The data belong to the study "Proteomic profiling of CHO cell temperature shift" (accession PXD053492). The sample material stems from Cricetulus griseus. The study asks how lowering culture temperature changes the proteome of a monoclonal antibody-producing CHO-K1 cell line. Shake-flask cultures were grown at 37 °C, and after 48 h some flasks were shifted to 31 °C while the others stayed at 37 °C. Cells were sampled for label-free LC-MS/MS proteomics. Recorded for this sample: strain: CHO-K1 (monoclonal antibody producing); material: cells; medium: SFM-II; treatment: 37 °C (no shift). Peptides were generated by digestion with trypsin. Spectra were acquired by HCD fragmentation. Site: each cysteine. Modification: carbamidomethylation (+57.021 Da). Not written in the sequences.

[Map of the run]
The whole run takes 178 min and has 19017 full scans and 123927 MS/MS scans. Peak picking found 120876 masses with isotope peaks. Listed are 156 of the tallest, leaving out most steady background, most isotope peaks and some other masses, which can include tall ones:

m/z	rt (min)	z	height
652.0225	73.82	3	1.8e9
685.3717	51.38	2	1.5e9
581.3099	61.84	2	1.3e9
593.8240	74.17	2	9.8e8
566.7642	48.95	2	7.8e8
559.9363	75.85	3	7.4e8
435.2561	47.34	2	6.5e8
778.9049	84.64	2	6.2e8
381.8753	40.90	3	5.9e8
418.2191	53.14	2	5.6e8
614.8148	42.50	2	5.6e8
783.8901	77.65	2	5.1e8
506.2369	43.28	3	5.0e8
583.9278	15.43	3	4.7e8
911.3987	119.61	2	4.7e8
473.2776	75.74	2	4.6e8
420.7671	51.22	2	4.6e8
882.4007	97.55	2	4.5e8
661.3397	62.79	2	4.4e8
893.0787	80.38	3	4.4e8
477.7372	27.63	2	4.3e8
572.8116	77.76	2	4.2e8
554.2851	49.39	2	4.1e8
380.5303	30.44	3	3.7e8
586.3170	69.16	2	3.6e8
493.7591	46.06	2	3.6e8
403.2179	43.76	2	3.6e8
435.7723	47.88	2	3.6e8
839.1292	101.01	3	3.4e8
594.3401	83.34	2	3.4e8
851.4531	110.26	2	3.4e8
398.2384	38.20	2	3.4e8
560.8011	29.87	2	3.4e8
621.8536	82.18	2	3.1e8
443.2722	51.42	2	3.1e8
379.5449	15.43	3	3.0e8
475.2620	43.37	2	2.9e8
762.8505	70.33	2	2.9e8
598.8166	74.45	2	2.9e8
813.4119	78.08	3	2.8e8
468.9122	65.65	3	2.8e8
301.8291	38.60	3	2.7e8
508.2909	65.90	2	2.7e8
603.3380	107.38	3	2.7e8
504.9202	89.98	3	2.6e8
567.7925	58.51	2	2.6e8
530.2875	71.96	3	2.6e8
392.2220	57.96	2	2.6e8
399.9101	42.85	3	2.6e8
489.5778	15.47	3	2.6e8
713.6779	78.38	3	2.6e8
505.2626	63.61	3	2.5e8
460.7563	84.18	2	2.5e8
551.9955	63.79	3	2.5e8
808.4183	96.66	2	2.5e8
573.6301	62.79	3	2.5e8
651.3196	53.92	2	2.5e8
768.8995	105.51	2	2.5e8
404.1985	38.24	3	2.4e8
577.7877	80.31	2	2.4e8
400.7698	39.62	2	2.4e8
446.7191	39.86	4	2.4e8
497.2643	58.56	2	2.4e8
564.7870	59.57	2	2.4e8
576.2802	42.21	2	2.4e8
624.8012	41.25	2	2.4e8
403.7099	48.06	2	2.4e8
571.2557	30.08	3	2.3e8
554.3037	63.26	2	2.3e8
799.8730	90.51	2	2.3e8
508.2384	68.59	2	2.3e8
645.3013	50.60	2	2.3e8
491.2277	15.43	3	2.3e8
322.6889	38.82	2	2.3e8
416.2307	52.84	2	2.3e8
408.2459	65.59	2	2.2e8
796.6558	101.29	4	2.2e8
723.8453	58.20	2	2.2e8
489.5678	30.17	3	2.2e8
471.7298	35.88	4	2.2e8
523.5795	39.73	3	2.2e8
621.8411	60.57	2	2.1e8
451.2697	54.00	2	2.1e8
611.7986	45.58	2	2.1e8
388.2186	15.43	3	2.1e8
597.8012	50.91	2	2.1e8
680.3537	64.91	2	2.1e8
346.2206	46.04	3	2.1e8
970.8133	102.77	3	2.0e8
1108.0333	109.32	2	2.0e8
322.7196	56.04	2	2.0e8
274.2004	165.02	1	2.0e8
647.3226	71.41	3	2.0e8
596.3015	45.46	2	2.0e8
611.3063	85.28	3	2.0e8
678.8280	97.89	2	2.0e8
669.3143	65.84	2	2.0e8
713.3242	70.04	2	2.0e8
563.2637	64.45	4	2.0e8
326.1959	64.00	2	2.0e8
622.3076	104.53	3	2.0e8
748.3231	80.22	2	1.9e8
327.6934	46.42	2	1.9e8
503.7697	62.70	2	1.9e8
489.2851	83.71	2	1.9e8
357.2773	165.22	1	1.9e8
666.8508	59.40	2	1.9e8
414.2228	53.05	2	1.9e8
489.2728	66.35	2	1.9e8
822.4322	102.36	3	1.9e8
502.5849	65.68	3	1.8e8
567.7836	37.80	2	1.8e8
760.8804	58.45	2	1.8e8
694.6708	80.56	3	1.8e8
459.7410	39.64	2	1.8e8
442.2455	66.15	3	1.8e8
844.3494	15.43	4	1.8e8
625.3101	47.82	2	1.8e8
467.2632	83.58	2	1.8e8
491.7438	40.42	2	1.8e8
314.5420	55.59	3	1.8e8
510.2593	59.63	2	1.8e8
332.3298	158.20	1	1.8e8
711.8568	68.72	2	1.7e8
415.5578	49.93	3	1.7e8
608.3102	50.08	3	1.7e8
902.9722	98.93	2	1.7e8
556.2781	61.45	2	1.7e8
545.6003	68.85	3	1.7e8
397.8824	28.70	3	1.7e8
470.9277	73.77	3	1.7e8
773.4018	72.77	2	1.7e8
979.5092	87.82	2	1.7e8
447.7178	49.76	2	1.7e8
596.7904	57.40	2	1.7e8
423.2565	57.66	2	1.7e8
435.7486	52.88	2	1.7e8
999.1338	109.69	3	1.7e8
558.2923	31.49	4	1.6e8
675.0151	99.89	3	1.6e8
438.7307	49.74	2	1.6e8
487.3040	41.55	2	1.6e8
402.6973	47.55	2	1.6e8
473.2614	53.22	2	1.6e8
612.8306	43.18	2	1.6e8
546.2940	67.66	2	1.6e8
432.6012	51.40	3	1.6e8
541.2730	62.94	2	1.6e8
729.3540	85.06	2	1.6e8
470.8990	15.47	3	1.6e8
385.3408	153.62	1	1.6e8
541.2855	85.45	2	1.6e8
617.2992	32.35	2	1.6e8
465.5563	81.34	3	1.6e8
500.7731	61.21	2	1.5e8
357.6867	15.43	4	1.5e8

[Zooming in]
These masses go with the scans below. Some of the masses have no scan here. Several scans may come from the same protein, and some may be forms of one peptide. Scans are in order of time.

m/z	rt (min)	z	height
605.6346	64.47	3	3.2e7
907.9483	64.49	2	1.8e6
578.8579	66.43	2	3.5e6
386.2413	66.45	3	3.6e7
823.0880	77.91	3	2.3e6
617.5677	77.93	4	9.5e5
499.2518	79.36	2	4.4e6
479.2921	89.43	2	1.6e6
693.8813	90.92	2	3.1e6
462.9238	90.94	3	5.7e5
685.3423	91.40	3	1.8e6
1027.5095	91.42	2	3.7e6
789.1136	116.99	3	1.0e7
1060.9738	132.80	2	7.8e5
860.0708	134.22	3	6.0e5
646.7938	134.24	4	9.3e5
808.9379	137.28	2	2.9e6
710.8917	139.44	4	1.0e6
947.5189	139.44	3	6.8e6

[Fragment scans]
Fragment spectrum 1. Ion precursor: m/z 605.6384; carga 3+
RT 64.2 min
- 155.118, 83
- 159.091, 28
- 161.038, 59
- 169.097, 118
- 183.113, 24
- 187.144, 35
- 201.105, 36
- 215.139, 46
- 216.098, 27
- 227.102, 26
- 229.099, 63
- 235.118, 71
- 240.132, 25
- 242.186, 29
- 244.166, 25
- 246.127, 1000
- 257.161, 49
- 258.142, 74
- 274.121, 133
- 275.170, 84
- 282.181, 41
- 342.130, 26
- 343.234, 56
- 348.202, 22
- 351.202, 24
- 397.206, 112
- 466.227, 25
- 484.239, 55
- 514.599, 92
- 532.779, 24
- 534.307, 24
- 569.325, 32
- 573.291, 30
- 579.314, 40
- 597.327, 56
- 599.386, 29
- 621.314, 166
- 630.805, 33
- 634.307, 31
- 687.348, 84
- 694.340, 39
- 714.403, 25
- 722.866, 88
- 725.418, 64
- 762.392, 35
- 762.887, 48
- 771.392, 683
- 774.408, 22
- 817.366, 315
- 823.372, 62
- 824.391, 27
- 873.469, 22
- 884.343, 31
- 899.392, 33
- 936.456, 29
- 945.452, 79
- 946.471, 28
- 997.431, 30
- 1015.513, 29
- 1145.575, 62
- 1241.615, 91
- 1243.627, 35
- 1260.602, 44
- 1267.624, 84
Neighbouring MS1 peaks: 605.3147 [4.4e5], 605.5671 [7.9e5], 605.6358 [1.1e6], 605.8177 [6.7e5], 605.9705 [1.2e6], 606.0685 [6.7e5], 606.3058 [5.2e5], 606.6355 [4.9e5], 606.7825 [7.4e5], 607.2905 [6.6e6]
Sequence: CIPALDSLKPSNEDQK - 90%
From: 60 kDa heat shock protein, mitochondrial (HSPD1, P18687)
Marked peaks: 169.10: internal PA, 246.13: a2, 257.16: y2-H2O, 258.14: y2-NH3, 274.12: b2, 275.17: y2, 282.18: internal IPA, 397.21: internal PALD, 484.24: internal PALDS, 514.60: y14^3, 573.29: y10^2, 597.33: internal PALDSL, 630.81: y11^2, 687.35: y12^2, 722.87: y13^2, 762.39: y14-H2O^2, 762.89: y14-H2O^2 iso1, 771.39: y14^2, 817.37: y7, 1145.58: y10, 1260.60: y11
Probably mixed in: IKPHLMSQELPEDWDKQPVK (4+), giving 242.19: b2, 343.23: y3, 599.39: y5, 1015.51: y8, 1241.62: y10

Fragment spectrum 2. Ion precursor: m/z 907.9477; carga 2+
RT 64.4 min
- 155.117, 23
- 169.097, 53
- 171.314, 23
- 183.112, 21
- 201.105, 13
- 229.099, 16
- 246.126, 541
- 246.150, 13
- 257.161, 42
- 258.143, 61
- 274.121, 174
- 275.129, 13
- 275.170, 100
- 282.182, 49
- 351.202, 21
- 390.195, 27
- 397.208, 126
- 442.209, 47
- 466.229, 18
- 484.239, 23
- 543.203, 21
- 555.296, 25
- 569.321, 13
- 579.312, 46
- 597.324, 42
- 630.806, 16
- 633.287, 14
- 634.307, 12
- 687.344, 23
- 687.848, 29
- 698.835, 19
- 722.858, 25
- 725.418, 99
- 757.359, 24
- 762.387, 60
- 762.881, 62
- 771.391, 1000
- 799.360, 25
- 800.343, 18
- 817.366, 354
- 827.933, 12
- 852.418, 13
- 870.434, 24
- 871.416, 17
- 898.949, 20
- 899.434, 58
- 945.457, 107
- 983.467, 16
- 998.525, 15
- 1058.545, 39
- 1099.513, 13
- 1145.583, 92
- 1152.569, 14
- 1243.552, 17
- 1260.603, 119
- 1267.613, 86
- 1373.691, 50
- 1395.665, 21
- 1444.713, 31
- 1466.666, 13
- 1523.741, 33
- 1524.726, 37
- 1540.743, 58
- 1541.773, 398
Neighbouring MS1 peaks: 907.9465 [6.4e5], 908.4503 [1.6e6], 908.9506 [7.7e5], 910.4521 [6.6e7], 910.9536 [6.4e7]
The same neutral mass as scan 1, in a different charge state and at about the same time. Shared peaks include scan 1's y2, y7, y10, y11, y11^2, y12^2, y13^2 and y14^2.
Sequence: CIPALDSLKPSNEDQK - 99%
From: 60 kDa heat shock protein, mitochondrial (HSPD1, P18687)
Marked peaks: 169.10: internal PA, 246.13: a2, 257.16: y2-H2O, 258.14: y2-NH3, 274.12: b2, 275.17: y2, 282.18: internal IPA, 390.20: y3, 397.21: internal PALD, 442.21: b4, 484.24: internal PALDS, 543.20: internal PSNED, 555.30: b5, 597.32: internal PALDSL, 630.81: y11^2, 633.29: y5, 687.34: y12^2, 687.85: y12^2 iso1, 722.86: y13^2, 757.36: b7, 762.39: y14-H2O^2, 762.88: y14-NH3^2, 771.39: y14^2, 799.36: y7-H2O, 800.34: y7-NH3, 817.37: y7, 827.93: y15^2, 852.42: b8-H2O, 870.43: b8, 898.95: precursor-H2O^2, 899.43: precursor-NH3^2, 945.46: y8, 998.53: b9, 1058.55: y9, 1145.58: y10, 1260.60: y11, 1373.69: y12, 1444.71: y13, 1523.74: y14-H2O, 1524.73: y14-NH3, 1540.74: b14, 1541.77: y14

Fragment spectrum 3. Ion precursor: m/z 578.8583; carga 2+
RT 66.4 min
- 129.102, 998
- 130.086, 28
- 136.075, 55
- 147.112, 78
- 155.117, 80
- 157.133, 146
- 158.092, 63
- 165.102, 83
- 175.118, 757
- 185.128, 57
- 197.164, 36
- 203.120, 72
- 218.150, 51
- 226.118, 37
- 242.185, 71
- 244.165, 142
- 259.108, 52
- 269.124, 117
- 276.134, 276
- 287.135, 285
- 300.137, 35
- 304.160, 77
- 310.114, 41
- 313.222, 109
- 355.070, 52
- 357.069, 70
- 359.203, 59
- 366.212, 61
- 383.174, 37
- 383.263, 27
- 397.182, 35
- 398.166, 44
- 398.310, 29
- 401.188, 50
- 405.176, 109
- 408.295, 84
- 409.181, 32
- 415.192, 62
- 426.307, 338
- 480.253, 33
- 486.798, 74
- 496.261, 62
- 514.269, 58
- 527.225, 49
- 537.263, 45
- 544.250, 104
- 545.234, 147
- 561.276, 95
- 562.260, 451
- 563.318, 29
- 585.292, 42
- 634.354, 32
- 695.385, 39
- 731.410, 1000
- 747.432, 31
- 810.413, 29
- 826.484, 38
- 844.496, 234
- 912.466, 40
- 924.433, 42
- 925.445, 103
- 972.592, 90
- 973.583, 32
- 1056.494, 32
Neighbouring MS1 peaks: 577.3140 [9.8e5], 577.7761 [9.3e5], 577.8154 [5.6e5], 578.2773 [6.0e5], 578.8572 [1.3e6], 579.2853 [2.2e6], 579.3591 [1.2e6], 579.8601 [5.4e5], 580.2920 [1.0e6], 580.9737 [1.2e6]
Sequence: ALKIPAMTIAK - 99%
From: 60 kDa heat shock protein, mitochondrial (HSPD1, P18687)
Marked peaks: 129.10: y1-H2O, 130.09: y1-NH3, 147.11: y1, 157.13: a2, 185.13: b2, 218.15: y2, 300.14: internal PAM, 313.22: b3, 366.21: y7^2, 398.31: a4, 401.19: internal PAMT, 408.30: b4-H2O, 426.31: b4, 486.80: y9^2, 514.27: internal PAMTI, 563.32: y5, 634.35: y6, 731.41: y7, 826.48: b8, 844.50: y8, 972.59: y9

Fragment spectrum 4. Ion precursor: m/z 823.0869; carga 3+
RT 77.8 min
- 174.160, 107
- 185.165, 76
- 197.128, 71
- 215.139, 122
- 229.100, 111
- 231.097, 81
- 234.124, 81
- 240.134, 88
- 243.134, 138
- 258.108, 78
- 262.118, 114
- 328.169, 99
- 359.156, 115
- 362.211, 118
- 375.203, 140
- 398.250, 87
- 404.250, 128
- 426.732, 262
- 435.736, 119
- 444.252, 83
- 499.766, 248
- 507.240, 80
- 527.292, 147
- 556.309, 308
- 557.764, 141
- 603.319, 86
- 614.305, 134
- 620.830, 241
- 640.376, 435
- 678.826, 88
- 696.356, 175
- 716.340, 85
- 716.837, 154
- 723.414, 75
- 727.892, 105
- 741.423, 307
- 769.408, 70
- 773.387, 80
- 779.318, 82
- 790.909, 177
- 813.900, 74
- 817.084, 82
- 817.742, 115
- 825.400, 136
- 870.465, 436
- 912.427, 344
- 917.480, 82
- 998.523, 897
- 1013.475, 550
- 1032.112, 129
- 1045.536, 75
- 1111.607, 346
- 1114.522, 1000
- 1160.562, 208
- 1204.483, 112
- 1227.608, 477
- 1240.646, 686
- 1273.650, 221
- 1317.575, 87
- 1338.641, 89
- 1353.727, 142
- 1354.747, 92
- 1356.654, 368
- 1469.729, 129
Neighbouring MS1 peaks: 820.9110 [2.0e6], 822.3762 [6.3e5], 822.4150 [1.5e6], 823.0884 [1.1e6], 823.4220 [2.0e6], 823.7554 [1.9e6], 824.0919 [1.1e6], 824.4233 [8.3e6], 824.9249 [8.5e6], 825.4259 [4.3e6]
Sequence: RIQEITEQLEITTSEYEKEK - 99%
From: 60 kDa heat shock protein, mitochondrial (HSPD1, P18687)
Marked peaks: 197.13: internal IT-H2O, 215.14: internal IT, 231.10: internal TE, 243.13: internal EI, 258.11: internal QE, 359.16: internal TEQ, 362.21: b6-H2O^2, 398.25: b3, 404.25: y3, 426.73: b7-H2O^2, 435.74: b7^2, 499.77: b8^2, 507.24: y8^2, 527.29: b4, 556.31: b9^2, 557.76: y9^2, 614.31: y10^2, 620.83: b10^2, 640.38: b5, 678.83: y11^2, 696.36: y5, 723.41: b6-H2O, 727.89: b12^2, 741.42: b6, 769.41: b13-H2O^2, 817.08: precursor-H2O^3, 825.40: y6, 870.47: b7, 912.43: y7, 998.52: b8, 1013.48: y8, 1111.61: b9, 1114.52: y9, 1227.61: y10, 1240.65: b10, 1338.64: y11-H2O, 1353.73: b11, 1356.65: y11, 1469.73: y12

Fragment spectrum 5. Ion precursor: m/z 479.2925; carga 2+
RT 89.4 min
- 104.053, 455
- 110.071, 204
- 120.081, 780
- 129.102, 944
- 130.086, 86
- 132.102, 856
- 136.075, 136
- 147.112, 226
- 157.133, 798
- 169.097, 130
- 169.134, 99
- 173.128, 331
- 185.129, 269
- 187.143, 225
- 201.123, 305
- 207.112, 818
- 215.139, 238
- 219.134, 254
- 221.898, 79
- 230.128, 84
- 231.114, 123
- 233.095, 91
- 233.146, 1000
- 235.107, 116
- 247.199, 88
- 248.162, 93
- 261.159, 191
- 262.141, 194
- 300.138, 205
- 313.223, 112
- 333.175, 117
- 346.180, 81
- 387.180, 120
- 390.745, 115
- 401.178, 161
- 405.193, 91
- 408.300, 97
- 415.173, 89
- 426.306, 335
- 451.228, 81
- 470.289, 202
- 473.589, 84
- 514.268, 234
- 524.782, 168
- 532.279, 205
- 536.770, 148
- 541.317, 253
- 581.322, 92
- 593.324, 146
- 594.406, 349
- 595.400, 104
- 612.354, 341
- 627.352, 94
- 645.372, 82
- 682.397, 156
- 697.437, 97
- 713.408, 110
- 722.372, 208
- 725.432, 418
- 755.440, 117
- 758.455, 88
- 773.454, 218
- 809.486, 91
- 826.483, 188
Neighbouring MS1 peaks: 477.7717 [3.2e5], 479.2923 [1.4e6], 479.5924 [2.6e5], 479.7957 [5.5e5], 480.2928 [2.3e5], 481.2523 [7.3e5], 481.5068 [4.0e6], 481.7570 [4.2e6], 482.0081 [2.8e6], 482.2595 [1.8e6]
Against scan 3, this peptide measures about 199.13 Da lighter. Shared peaks include that scan's b2, b3, b4 and b8. Moved by the same mass: that scan's y7 to 532.28 (y5 here), y8 to 645.37 (y6 here), y9 to 773.45 (y7 here).
Sequence: ALKIPAMTI - 99%
From: 60 kDa heat shock protein, mitochondrial (HSPD1, P18687)
Marked peaks: 104.05: imm M, 132.10: y1, 157.13: a2, 169.10: internal PA, 185.13: b2, 215.14: y2-H2O, 233.10: internal MT, 233.15: y2, 300.14: internal PAM, 313.22: b3, 346.18: y3-H2O, 408.30: b4-H2O, 426.31: b4, 470.29: precursor-H2O^2, 514.27: y5-H2O, 532.28: y5, 594.41: b6, 627.35: y6-H2O, 645.37: y6, 697.44: a7, 725.43: b7, 755.44: y7-H2O, 773.45: y7, 826.48: b8

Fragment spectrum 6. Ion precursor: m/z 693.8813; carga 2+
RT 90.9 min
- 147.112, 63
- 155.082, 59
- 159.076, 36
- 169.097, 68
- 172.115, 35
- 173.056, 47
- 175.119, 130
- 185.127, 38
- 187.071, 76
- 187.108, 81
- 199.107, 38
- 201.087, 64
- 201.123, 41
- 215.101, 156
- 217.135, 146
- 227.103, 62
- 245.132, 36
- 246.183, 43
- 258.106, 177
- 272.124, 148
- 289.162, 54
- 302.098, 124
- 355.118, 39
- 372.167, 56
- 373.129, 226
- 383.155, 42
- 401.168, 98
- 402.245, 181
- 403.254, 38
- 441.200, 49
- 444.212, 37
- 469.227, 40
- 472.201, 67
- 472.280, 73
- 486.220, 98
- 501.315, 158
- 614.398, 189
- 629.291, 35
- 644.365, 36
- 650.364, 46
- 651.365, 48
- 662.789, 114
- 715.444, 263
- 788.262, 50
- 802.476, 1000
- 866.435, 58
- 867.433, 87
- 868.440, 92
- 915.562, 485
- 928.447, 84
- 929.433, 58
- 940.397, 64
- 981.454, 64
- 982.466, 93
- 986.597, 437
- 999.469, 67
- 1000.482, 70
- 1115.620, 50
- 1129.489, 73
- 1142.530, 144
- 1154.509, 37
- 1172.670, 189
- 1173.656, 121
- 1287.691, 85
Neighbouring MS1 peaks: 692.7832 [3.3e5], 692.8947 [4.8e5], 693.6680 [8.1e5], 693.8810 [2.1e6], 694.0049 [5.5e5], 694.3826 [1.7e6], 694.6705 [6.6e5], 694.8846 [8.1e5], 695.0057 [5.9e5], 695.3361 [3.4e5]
Sequence: VDGEALSTLVLNR - 99%
From: 60 kDa heat shock protein, mitochondrial (HSPD1, P18687)
Marked peaks: 159.08: internal GE-CO, 173.06: internal DG, 175.12: y1, 185.13: internal AL, 187.07: internal GE, 187.11: a2, 201.09: internal EA, 201.12: internal LS, 215.10: b2, 258.11: internal GEA, 272.12: b3, 289.16: y2, 302.10: internal DGE, 383.16: b4-H2O, 401.17: b4, 402.25: y3, 444.21: a5, 472.20: b5, 501.32: y4, 614.40: y5, 715.44: y6, 802.48: y7, 868.44: b9-H2O, 915.56: y8, 986.60: y9, 1172.67: y11, 1287.69: y12

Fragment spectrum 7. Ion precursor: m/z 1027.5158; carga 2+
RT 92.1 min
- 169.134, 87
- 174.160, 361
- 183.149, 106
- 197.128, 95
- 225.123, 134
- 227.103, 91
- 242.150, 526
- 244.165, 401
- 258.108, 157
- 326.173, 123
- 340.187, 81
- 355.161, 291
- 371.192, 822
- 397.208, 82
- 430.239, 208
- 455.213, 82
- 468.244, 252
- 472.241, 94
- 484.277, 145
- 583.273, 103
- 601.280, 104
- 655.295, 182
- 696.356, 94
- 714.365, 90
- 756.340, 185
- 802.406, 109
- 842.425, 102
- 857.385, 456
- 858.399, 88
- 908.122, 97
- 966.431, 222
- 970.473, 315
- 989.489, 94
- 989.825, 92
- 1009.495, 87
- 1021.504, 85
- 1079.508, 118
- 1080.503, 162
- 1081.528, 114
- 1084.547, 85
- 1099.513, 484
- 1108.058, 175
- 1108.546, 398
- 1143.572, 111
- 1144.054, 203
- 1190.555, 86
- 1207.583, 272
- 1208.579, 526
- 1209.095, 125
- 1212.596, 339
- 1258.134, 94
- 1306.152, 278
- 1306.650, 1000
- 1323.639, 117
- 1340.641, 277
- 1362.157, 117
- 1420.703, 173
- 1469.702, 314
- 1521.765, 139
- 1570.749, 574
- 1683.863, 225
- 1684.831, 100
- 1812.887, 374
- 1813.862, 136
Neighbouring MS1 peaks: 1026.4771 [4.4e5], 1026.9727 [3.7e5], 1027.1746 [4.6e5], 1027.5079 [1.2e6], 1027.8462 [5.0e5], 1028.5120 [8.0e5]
Sequence: IQEITEQLEITTSEYEK - 90%
From: 60 kDa heat shock protein, mitochondrial (HSPD1, P18687)
Marked peaks: 225.12: b2-NH3, 242.15: b2, 258.11: internal QE, 371.19: b3, 472.24: internal QEIT, 484.28: b4, 655.30: y5, 696.36: b6-H2O, 714.37: b6, 756.34: y6, 842.43: b7, 857.39: y7, 970.47: y8, 1084.55: b9, 1099.51: y9, 1212.60: y10, 1323.64: y11-NH3, 1469.70: y12, 1570.75: y13, 1812.89: y15

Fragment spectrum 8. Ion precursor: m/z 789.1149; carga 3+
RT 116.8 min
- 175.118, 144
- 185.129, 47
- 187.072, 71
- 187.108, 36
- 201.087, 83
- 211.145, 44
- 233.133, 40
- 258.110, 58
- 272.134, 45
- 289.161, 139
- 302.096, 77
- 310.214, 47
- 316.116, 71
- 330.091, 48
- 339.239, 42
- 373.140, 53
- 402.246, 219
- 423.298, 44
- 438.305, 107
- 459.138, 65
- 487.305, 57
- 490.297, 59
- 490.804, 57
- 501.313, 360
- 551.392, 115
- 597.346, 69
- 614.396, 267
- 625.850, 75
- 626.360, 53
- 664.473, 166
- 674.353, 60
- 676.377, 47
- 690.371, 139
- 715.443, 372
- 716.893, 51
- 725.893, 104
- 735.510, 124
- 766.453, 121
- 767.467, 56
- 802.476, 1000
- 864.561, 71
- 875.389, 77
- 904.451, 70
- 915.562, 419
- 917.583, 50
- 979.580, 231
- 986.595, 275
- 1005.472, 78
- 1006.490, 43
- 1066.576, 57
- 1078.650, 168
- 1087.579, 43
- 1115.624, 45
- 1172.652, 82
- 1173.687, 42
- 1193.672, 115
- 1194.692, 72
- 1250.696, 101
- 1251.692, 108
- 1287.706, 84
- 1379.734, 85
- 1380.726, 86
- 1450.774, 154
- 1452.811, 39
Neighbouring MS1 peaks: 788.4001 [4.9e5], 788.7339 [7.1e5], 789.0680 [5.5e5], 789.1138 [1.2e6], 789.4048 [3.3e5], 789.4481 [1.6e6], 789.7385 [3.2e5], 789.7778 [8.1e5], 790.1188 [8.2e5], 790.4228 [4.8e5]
Against scan 6, this peptide measures about 978.57 Da heavier. The peaks in common include that scan's y3, y4, y5, y6, y7, y8, y9 and y11. Moved by the same mass: that scan's b2 to 1193.67 (b11 here), b3 to 1250.70 (b12 here), b4 to 1379.73 (b13 here), b5 to 1450.77 (b14 here).
Sequence: KPLVIIAEDVDGEALSTLVLNR - 99%
From: 60 kDa heat shock protein, mitochondrial (HSPD1, P18687)
Marked peaks: 175.12: y1, 185.13: internal IA, 187.07: internal GE, 201.09: internal AE, 211.15: b4-NH3^2, 258.11: internal GEA, 272.13: y2-NH3, 289.16: y2, 302.10: internal DGE, 310.21: internal PLV, 339.24: b3, 402.25: y3, 423.30: internal PLVI, 438.31: b4, 490.30: b9^2, 501.31: y4, 551.39: b5, 597.35: b11^2, 614.40: y5, 625.85: b12^2, 664.47: b6, 690.37: b13^2, 715.44: y6, 716.89: b14-H2O^2, 725.89: b14^2, 735.51: b7, 802.48: y7, 864.56: b8, 915.56: y8, 979.58: b9, 986.60: y9, 1078.65: b10, 1115.62: y10, 1172.65: y11, 1193.67: b11, 1250.70: b12, 1251.69: b12 iso1, 1379.73: b13, 1380.73: b13 iso1, 1450.77: b14

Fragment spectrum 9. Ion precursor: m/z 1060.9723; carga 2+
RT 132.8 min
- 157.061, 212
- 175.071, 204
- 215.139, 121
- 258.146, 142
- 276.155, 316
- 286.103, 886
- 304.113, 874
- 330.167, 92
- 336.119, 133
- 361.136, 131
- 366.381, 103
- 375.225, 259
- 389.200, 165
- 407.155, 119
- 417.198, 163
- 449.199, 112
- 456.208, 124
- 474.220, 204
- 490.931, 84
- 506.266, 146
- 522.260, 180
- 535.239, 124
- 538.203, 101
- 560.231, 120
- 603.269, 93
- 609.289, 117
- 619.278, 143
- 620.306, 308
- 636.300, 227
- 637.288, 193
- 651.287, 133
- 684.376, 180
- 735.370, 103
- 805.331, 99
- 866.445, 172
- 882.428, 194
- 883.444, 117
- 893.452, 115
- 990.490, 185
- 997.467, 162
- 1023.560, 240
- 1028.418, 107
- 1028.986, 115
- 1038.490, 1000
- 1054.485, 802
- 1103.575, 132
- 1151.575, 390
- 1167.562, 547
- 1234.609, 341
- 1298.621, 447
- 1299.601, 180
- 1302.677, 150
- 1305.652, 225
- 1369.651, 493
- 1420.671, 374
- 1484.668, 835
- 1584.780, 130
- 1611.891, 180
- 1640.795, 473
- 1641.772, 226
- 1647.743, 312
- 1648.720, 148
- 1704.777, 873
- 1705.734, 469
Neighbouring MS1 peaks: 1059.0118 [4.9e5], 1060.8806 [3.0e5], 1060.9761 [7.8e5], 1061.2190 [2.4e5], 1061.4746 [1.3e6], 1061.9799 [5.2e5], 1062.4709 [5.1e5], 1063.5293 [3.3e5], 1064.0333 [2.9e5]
Sequence: SSEIGYDAMLGDFVNM[Oxidation]VEK - 98%
From: 60 kDa heat shock protein, mitochondrial (HSPD1, P18687)
Marked peaks: 157.06: b2-H2O, 175.07: b2, 258.15: y2-H2O, 276.16: y2, 286.10: b3-H2O, 304.11: b3, 330.17: internal SEI, 336.12: internal GYD, 375.23: y3, 389.20: a4, 407.16: internal GYDA, 417.20: b4, 456.21: b5-H2O, 474.22: b5, 522.26: y4, 609.29: a6, 619.28: b6-H2O, 636.30: y5, 637.29: b6, 735.37: y6, 805.33: b8-H2O, 882.43: y7, 990.49: y9-CH4SO, 997.47: y8, 1028.99: precursor-CH4SO^2, 1054.49: y9, 1103.58: y10-CH4SO, 1167.56: y10, 1234.61: y11-CH4SO, 1298.62: y11, 1305.65: y12-CH4SO, 1369.65: y12, 1420.67: y13-CH4SO, 1484.67: y13, 1647.74: y14, 1704.78: y15

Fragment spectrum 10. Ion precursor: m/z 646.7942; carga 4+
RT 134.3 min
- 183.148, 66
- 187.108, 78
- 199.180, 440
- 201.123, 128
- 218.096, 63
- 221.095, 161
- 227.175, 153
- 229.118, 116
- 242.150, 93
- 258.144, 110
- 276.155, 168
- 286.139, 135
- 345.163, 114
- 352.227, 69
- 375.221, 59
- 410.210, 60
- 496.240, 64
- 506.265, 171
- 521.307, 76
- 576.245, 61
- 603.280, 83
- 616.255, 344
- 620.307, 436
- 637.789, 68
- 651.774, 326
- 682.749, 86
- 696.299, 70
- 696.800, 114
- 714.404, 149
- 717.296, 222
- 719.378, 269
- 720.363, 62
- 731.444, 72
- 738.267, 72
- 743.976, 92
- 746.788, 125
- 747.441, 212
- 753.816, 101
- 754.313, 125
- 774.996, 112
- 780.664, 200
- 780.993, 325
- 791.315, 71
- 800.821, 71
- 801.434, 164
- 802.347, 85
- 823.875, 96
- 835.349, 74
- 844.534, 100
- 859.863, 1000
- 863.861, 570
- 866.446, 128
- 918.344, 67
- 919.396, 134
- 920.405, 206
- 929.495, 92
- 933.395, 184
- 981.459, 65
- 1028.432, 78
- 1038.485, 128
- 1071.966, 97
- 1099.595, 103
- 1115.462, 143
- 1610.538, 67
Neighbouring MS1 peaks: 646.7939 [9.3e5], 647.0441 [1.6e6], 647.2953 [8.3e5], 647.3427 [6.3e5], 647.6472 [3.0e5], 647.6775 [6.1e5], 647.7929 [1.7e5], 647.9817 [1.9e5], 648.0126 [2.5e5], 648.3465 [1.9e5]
Sequence: ILQSSSEIGYDAMLGDFVNMVEK plus a calcium ion in place of two protons (+37.947 Da), site not determined - 90%
From: 60 kDa heat shock protein, mitochondrial (HSPD1, P18687)
Marked peaks: 199.18: a2, 227.18: b2, 258.14: y2-H2O, 276.16: y2, 286.14: internal LGD, 375.22: y3, 506.27: y4, 603.28: y5-NH3, 620.31: y5, 719.38: y6, 753.82: y13^2, 754.31: y13^2 iso1, 835.35: y14^2, 863.86: y15^2, 866.45: y7, 920.41: y16^2, 981.46: y8, 1028.43: y18^2, 1038.49: y9, 1071.97: y19^2, 1115.46: y20^2

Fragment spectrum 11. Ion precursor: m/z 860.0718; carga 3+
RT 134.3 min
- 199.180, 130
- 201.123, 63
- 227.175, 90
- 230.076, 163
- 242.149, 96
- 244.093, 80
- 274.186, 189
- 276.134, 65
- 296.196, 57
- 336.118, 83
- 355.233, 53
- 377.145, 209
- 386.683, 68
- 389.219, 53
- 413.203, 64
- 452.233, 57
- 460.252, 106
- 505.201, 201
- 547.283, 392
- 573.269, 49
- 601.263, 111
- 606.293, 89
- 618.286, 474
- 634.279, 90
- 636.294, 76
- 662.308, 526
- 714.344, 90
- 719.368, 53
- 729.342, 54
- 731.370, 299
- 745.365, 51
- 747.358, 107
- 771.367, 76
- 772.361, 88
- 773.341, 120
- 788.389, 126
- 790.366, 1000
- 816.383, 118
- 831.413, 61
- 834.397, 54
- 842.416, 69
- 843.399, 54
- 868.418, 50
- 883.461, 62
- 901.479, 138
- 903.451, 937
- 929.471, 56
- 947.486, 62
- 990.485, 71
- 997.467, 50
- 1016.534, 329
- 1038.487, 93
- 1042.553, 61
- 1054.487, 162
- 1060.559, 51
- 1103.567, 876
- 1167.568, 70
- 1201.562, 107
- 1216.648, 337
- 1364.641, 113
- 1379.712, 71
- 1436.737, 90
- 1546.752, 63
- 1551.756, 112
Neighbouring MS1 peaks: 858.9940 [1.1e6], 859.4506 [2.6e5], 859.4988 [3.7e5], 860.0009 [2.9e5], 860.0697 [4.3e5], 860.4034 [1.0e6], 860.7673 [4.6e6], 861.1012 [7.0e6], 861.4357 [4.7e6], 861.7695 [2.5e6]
Relative to scan 9, the neutral mass is about 457.26 Da heavier. The peaks in common include scan 9's y5, y8, y9 and y10.
Sequence: ILQSSSEIGYDAM[Oxidation]LGDFVNM[Oxidation]VEK - 90%
From: 60 kDa heat shock protein, mitochondrial (HSPD1, P18687)
Marked peaks: 199.18: a2, 227.18: b2, 355.23: b3, 618.29: y5-H2O, 636.29: y5, 745.37: b7, 990.49: y9-CH4SO, 997.47: y8, 1054.49: y9, 1167.57: y10
Probably mixed in: NDFQLIGIQDGYLSLLQDSGEVR (3+), giving 230.08: b2, 274.19: y2, 377.15: b3, 460.25: y4, 505.20: b4, 547.28: y5, 662.31: y6, 731.37: b6, 788.39: b7, 790.37: y7, 901.48: b8, 903.45: y8, 1016.53: y9, 1103.57: y10, 1216.65: y11, 1364.64: b12, 1379.71: y12, 1436.74: y13, 1551.76: y14

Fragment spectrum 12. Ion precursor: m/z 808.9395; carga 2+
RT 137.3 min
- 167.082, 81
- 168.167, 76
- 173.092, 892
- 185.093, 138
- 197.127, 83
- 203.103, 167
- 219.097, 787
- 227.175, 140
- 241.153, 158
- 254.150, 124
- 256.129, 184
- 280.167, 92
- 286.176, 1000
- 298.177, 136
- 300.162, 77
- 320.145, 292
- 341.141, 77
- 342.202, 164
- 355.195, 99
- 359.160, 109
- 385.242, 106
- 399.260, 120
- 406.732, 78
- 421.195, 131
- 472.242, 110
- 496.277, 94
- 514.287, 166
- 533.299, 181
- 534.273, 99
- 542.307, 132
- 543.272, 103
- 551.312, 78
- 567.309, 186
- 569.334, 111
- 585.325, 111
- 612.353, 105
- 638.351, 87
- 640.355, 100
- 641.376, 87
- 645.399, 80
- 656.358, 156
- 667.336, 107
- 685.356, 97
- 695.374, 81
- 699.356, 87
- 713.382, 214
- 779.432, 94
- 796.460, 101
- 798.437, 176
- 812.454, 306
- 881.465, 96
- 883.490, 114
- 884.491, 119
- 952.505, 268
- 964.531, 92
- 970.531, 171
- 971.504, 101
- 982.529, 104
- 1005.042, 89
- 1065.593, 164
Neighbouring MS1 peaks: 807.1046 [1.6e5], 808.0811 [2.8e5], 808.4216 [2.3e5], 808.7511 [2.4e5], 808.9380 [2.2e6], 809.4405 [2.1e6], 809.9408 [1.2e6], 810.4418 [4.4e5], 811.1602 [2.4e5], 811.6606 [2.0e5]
Sequence: TALLDAAGVASLLTTAE - 99%
From: 60 kDa heat shock protein, mitochondrial (HSPD1, P18687)
Marked peaks: 173.09: b2, 185.09: internal TT-H2O, 203.10: internal TT, 219.10: y2, 227.18: internal LL, 286.18: b3, 320.15: y3, 342.20: internal LLD, 385.24: internal ASLL, 399.26: b4, 421.20: y4, 496.28: b5-H2O, 514.29: b5, 534.27: y5, 567.31: b6-H2O, 585.33: b6, 638.35: b7-H2O, 656.36: b7, 695.37: b8-H2O, 713.38: b8, 812.45: b9, 883.49: b10, 884.49: b10 iso1, 952.51: b11-H2O, 970.53: b11, 1065.59: b12-H2O

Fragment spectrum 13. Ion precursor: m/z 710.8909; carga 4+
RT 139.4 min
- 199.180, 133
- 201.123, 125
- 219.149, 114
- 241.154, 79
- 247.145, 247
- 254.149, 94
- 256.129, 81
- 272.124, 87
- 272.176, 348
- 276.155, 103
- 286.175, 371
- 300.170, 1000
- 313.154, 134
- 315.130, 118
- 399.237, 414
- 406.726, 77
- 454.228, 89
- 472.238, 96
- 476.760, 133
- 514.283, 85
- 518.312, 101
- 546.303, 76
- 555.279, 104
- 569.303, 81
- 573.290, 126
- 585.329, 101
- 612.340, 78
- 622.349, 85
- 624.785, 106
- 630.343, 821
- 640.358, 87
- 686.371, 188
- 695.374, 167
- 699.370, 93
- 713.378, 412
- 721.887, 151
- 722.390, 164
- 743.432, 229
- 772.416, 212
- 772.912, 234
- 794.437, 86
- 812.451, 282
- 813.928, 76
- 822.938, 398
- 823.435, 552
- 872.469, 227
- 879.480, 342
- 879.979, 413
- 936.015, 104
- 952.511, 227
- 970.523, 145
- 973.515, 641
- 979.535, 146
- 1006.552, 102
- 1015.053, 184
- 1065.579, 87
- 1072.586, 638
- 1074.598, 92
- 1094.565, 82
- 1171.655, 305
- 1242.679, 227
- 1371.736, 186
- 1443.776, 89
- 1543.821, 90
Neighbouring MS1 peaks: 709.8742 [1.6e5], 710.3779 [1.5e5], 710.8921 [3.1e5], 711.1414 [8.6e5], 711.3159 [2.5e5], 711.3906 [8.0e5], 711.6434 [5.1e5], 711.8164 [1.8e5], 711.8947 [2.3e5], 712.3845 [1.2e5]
Relative to scan 12, the neutral mass is about 1223.67 Da heavier. Shared peaks include that scan's b3, b5, b6, b8, b9 and b11. Shifted by that mass: scan 12's y3 to 1543.82 (y14 here).
Sequence: TALLDAAGVASLLTTAEAVVTEIPKEEK - 99%
From: 60 kDa heat shock protein, mitochondrial (HSPD1, P18687)
Marked peaks: 201.12: internal SL, 272.12: internal AEA, 276.16: y2, 286.18: b3, 315.13: internal DAAG, 514.28: b5, 585.33: b6, 612.34: y5-H2O, 630.34: y5, 686.37: y12^2, 695.37: b8-H2O, 713.38: b8, 721.89: y13^2, 722.39: y13^2 iso1, 743.43: y6, 772.42: y14^2, 772.91: y14^2 iso1, 794.44: b9-H2O, 812.45: b9, 813.93: y15-H2O^2, 822.94: y15^2, 823.44: y15^2 iso1, 872.47: y7, 879.48: y16^2, 879.98: y16^2 iso1, 936.02: y17^2, 952.51: b11-H2O, 970.52: b11, 973.52: y8, 979.54: y18^2, 1006.55: y19-NH3^2, 1015.05: y19^2, 1065.58: b12-H2O, 1072.59: y9, 1171.66: y10, 1242.68: y11, 1371.74: y12, 1543.82: y14

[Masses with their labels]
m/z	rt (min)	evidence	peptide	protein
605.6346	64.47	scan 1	CIPALDSLKPSNEDQK	HSPD1
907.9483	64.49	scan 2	CIPALDSLKPSNEDQK	HSPD1
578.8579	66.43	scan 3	ALKIPAMTIAK	HSPD1
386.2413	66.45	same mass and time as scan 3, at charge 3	ALKIPAMTIAK	HSPD1
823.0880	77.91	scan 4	RIQEITEQLEITTSEYEKEK	HSPD1
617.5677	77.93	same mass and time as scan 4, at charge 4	RIQEITEQLEITTSEYEKEK	HSPD1
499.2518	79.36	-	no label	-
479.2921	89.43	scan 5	ALKIPAMTI	HSPD1
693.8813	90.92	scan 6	VDGEALSTLVLNR	HSPD1
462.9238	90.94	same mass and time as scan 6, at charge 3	VDGEALSTLVLNR	HSPD1
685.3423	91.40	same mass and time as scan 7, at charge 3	IQEITEQLEITTSEYEK	HSPD1
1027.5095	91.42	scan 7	IQEITEQLEITTSEYEK	HSPD1
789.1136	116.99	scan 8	KPLVIIAEDVDGEALSTLVLNR	HSPD1
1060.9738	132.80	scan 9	SSEIGYDAMLGDFVNM[Oxidation]VEK	HSPD1
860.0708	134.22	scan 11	ILQSSSEIGYDAM[Oxidation]LGDFVNM[Oxidation]VEK	HSPD1
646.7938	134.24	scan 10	ILQSSSEIGYDAMLGDFVNMVEK with a calcium ion in place of two protons (+37.947 Da) (unlocalised)	HSPD1
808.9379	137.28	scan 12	TALLDAAGVASLLTTAE	HSPD1
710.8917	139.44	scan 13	TALLDAAGVASLLTTAEAVVTEIPKEEK	HSPD1
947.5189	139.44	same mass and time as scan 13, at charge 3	TALLDAAGVASLLTTAEAVVTEIPKEEK	HSPD1

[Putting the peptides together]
- Scans 1, 2, 3, 4, 5, 6, 7, 8, 9, 10, 11, 12 and 13: 11 peptides of 60 kDa heat shock protein, mitochondrial (HSPD1, P18687). These scans cover residues 269-290, 370-389, 447-462, 471-481, 494-516 and 527-554 of its 573 residues.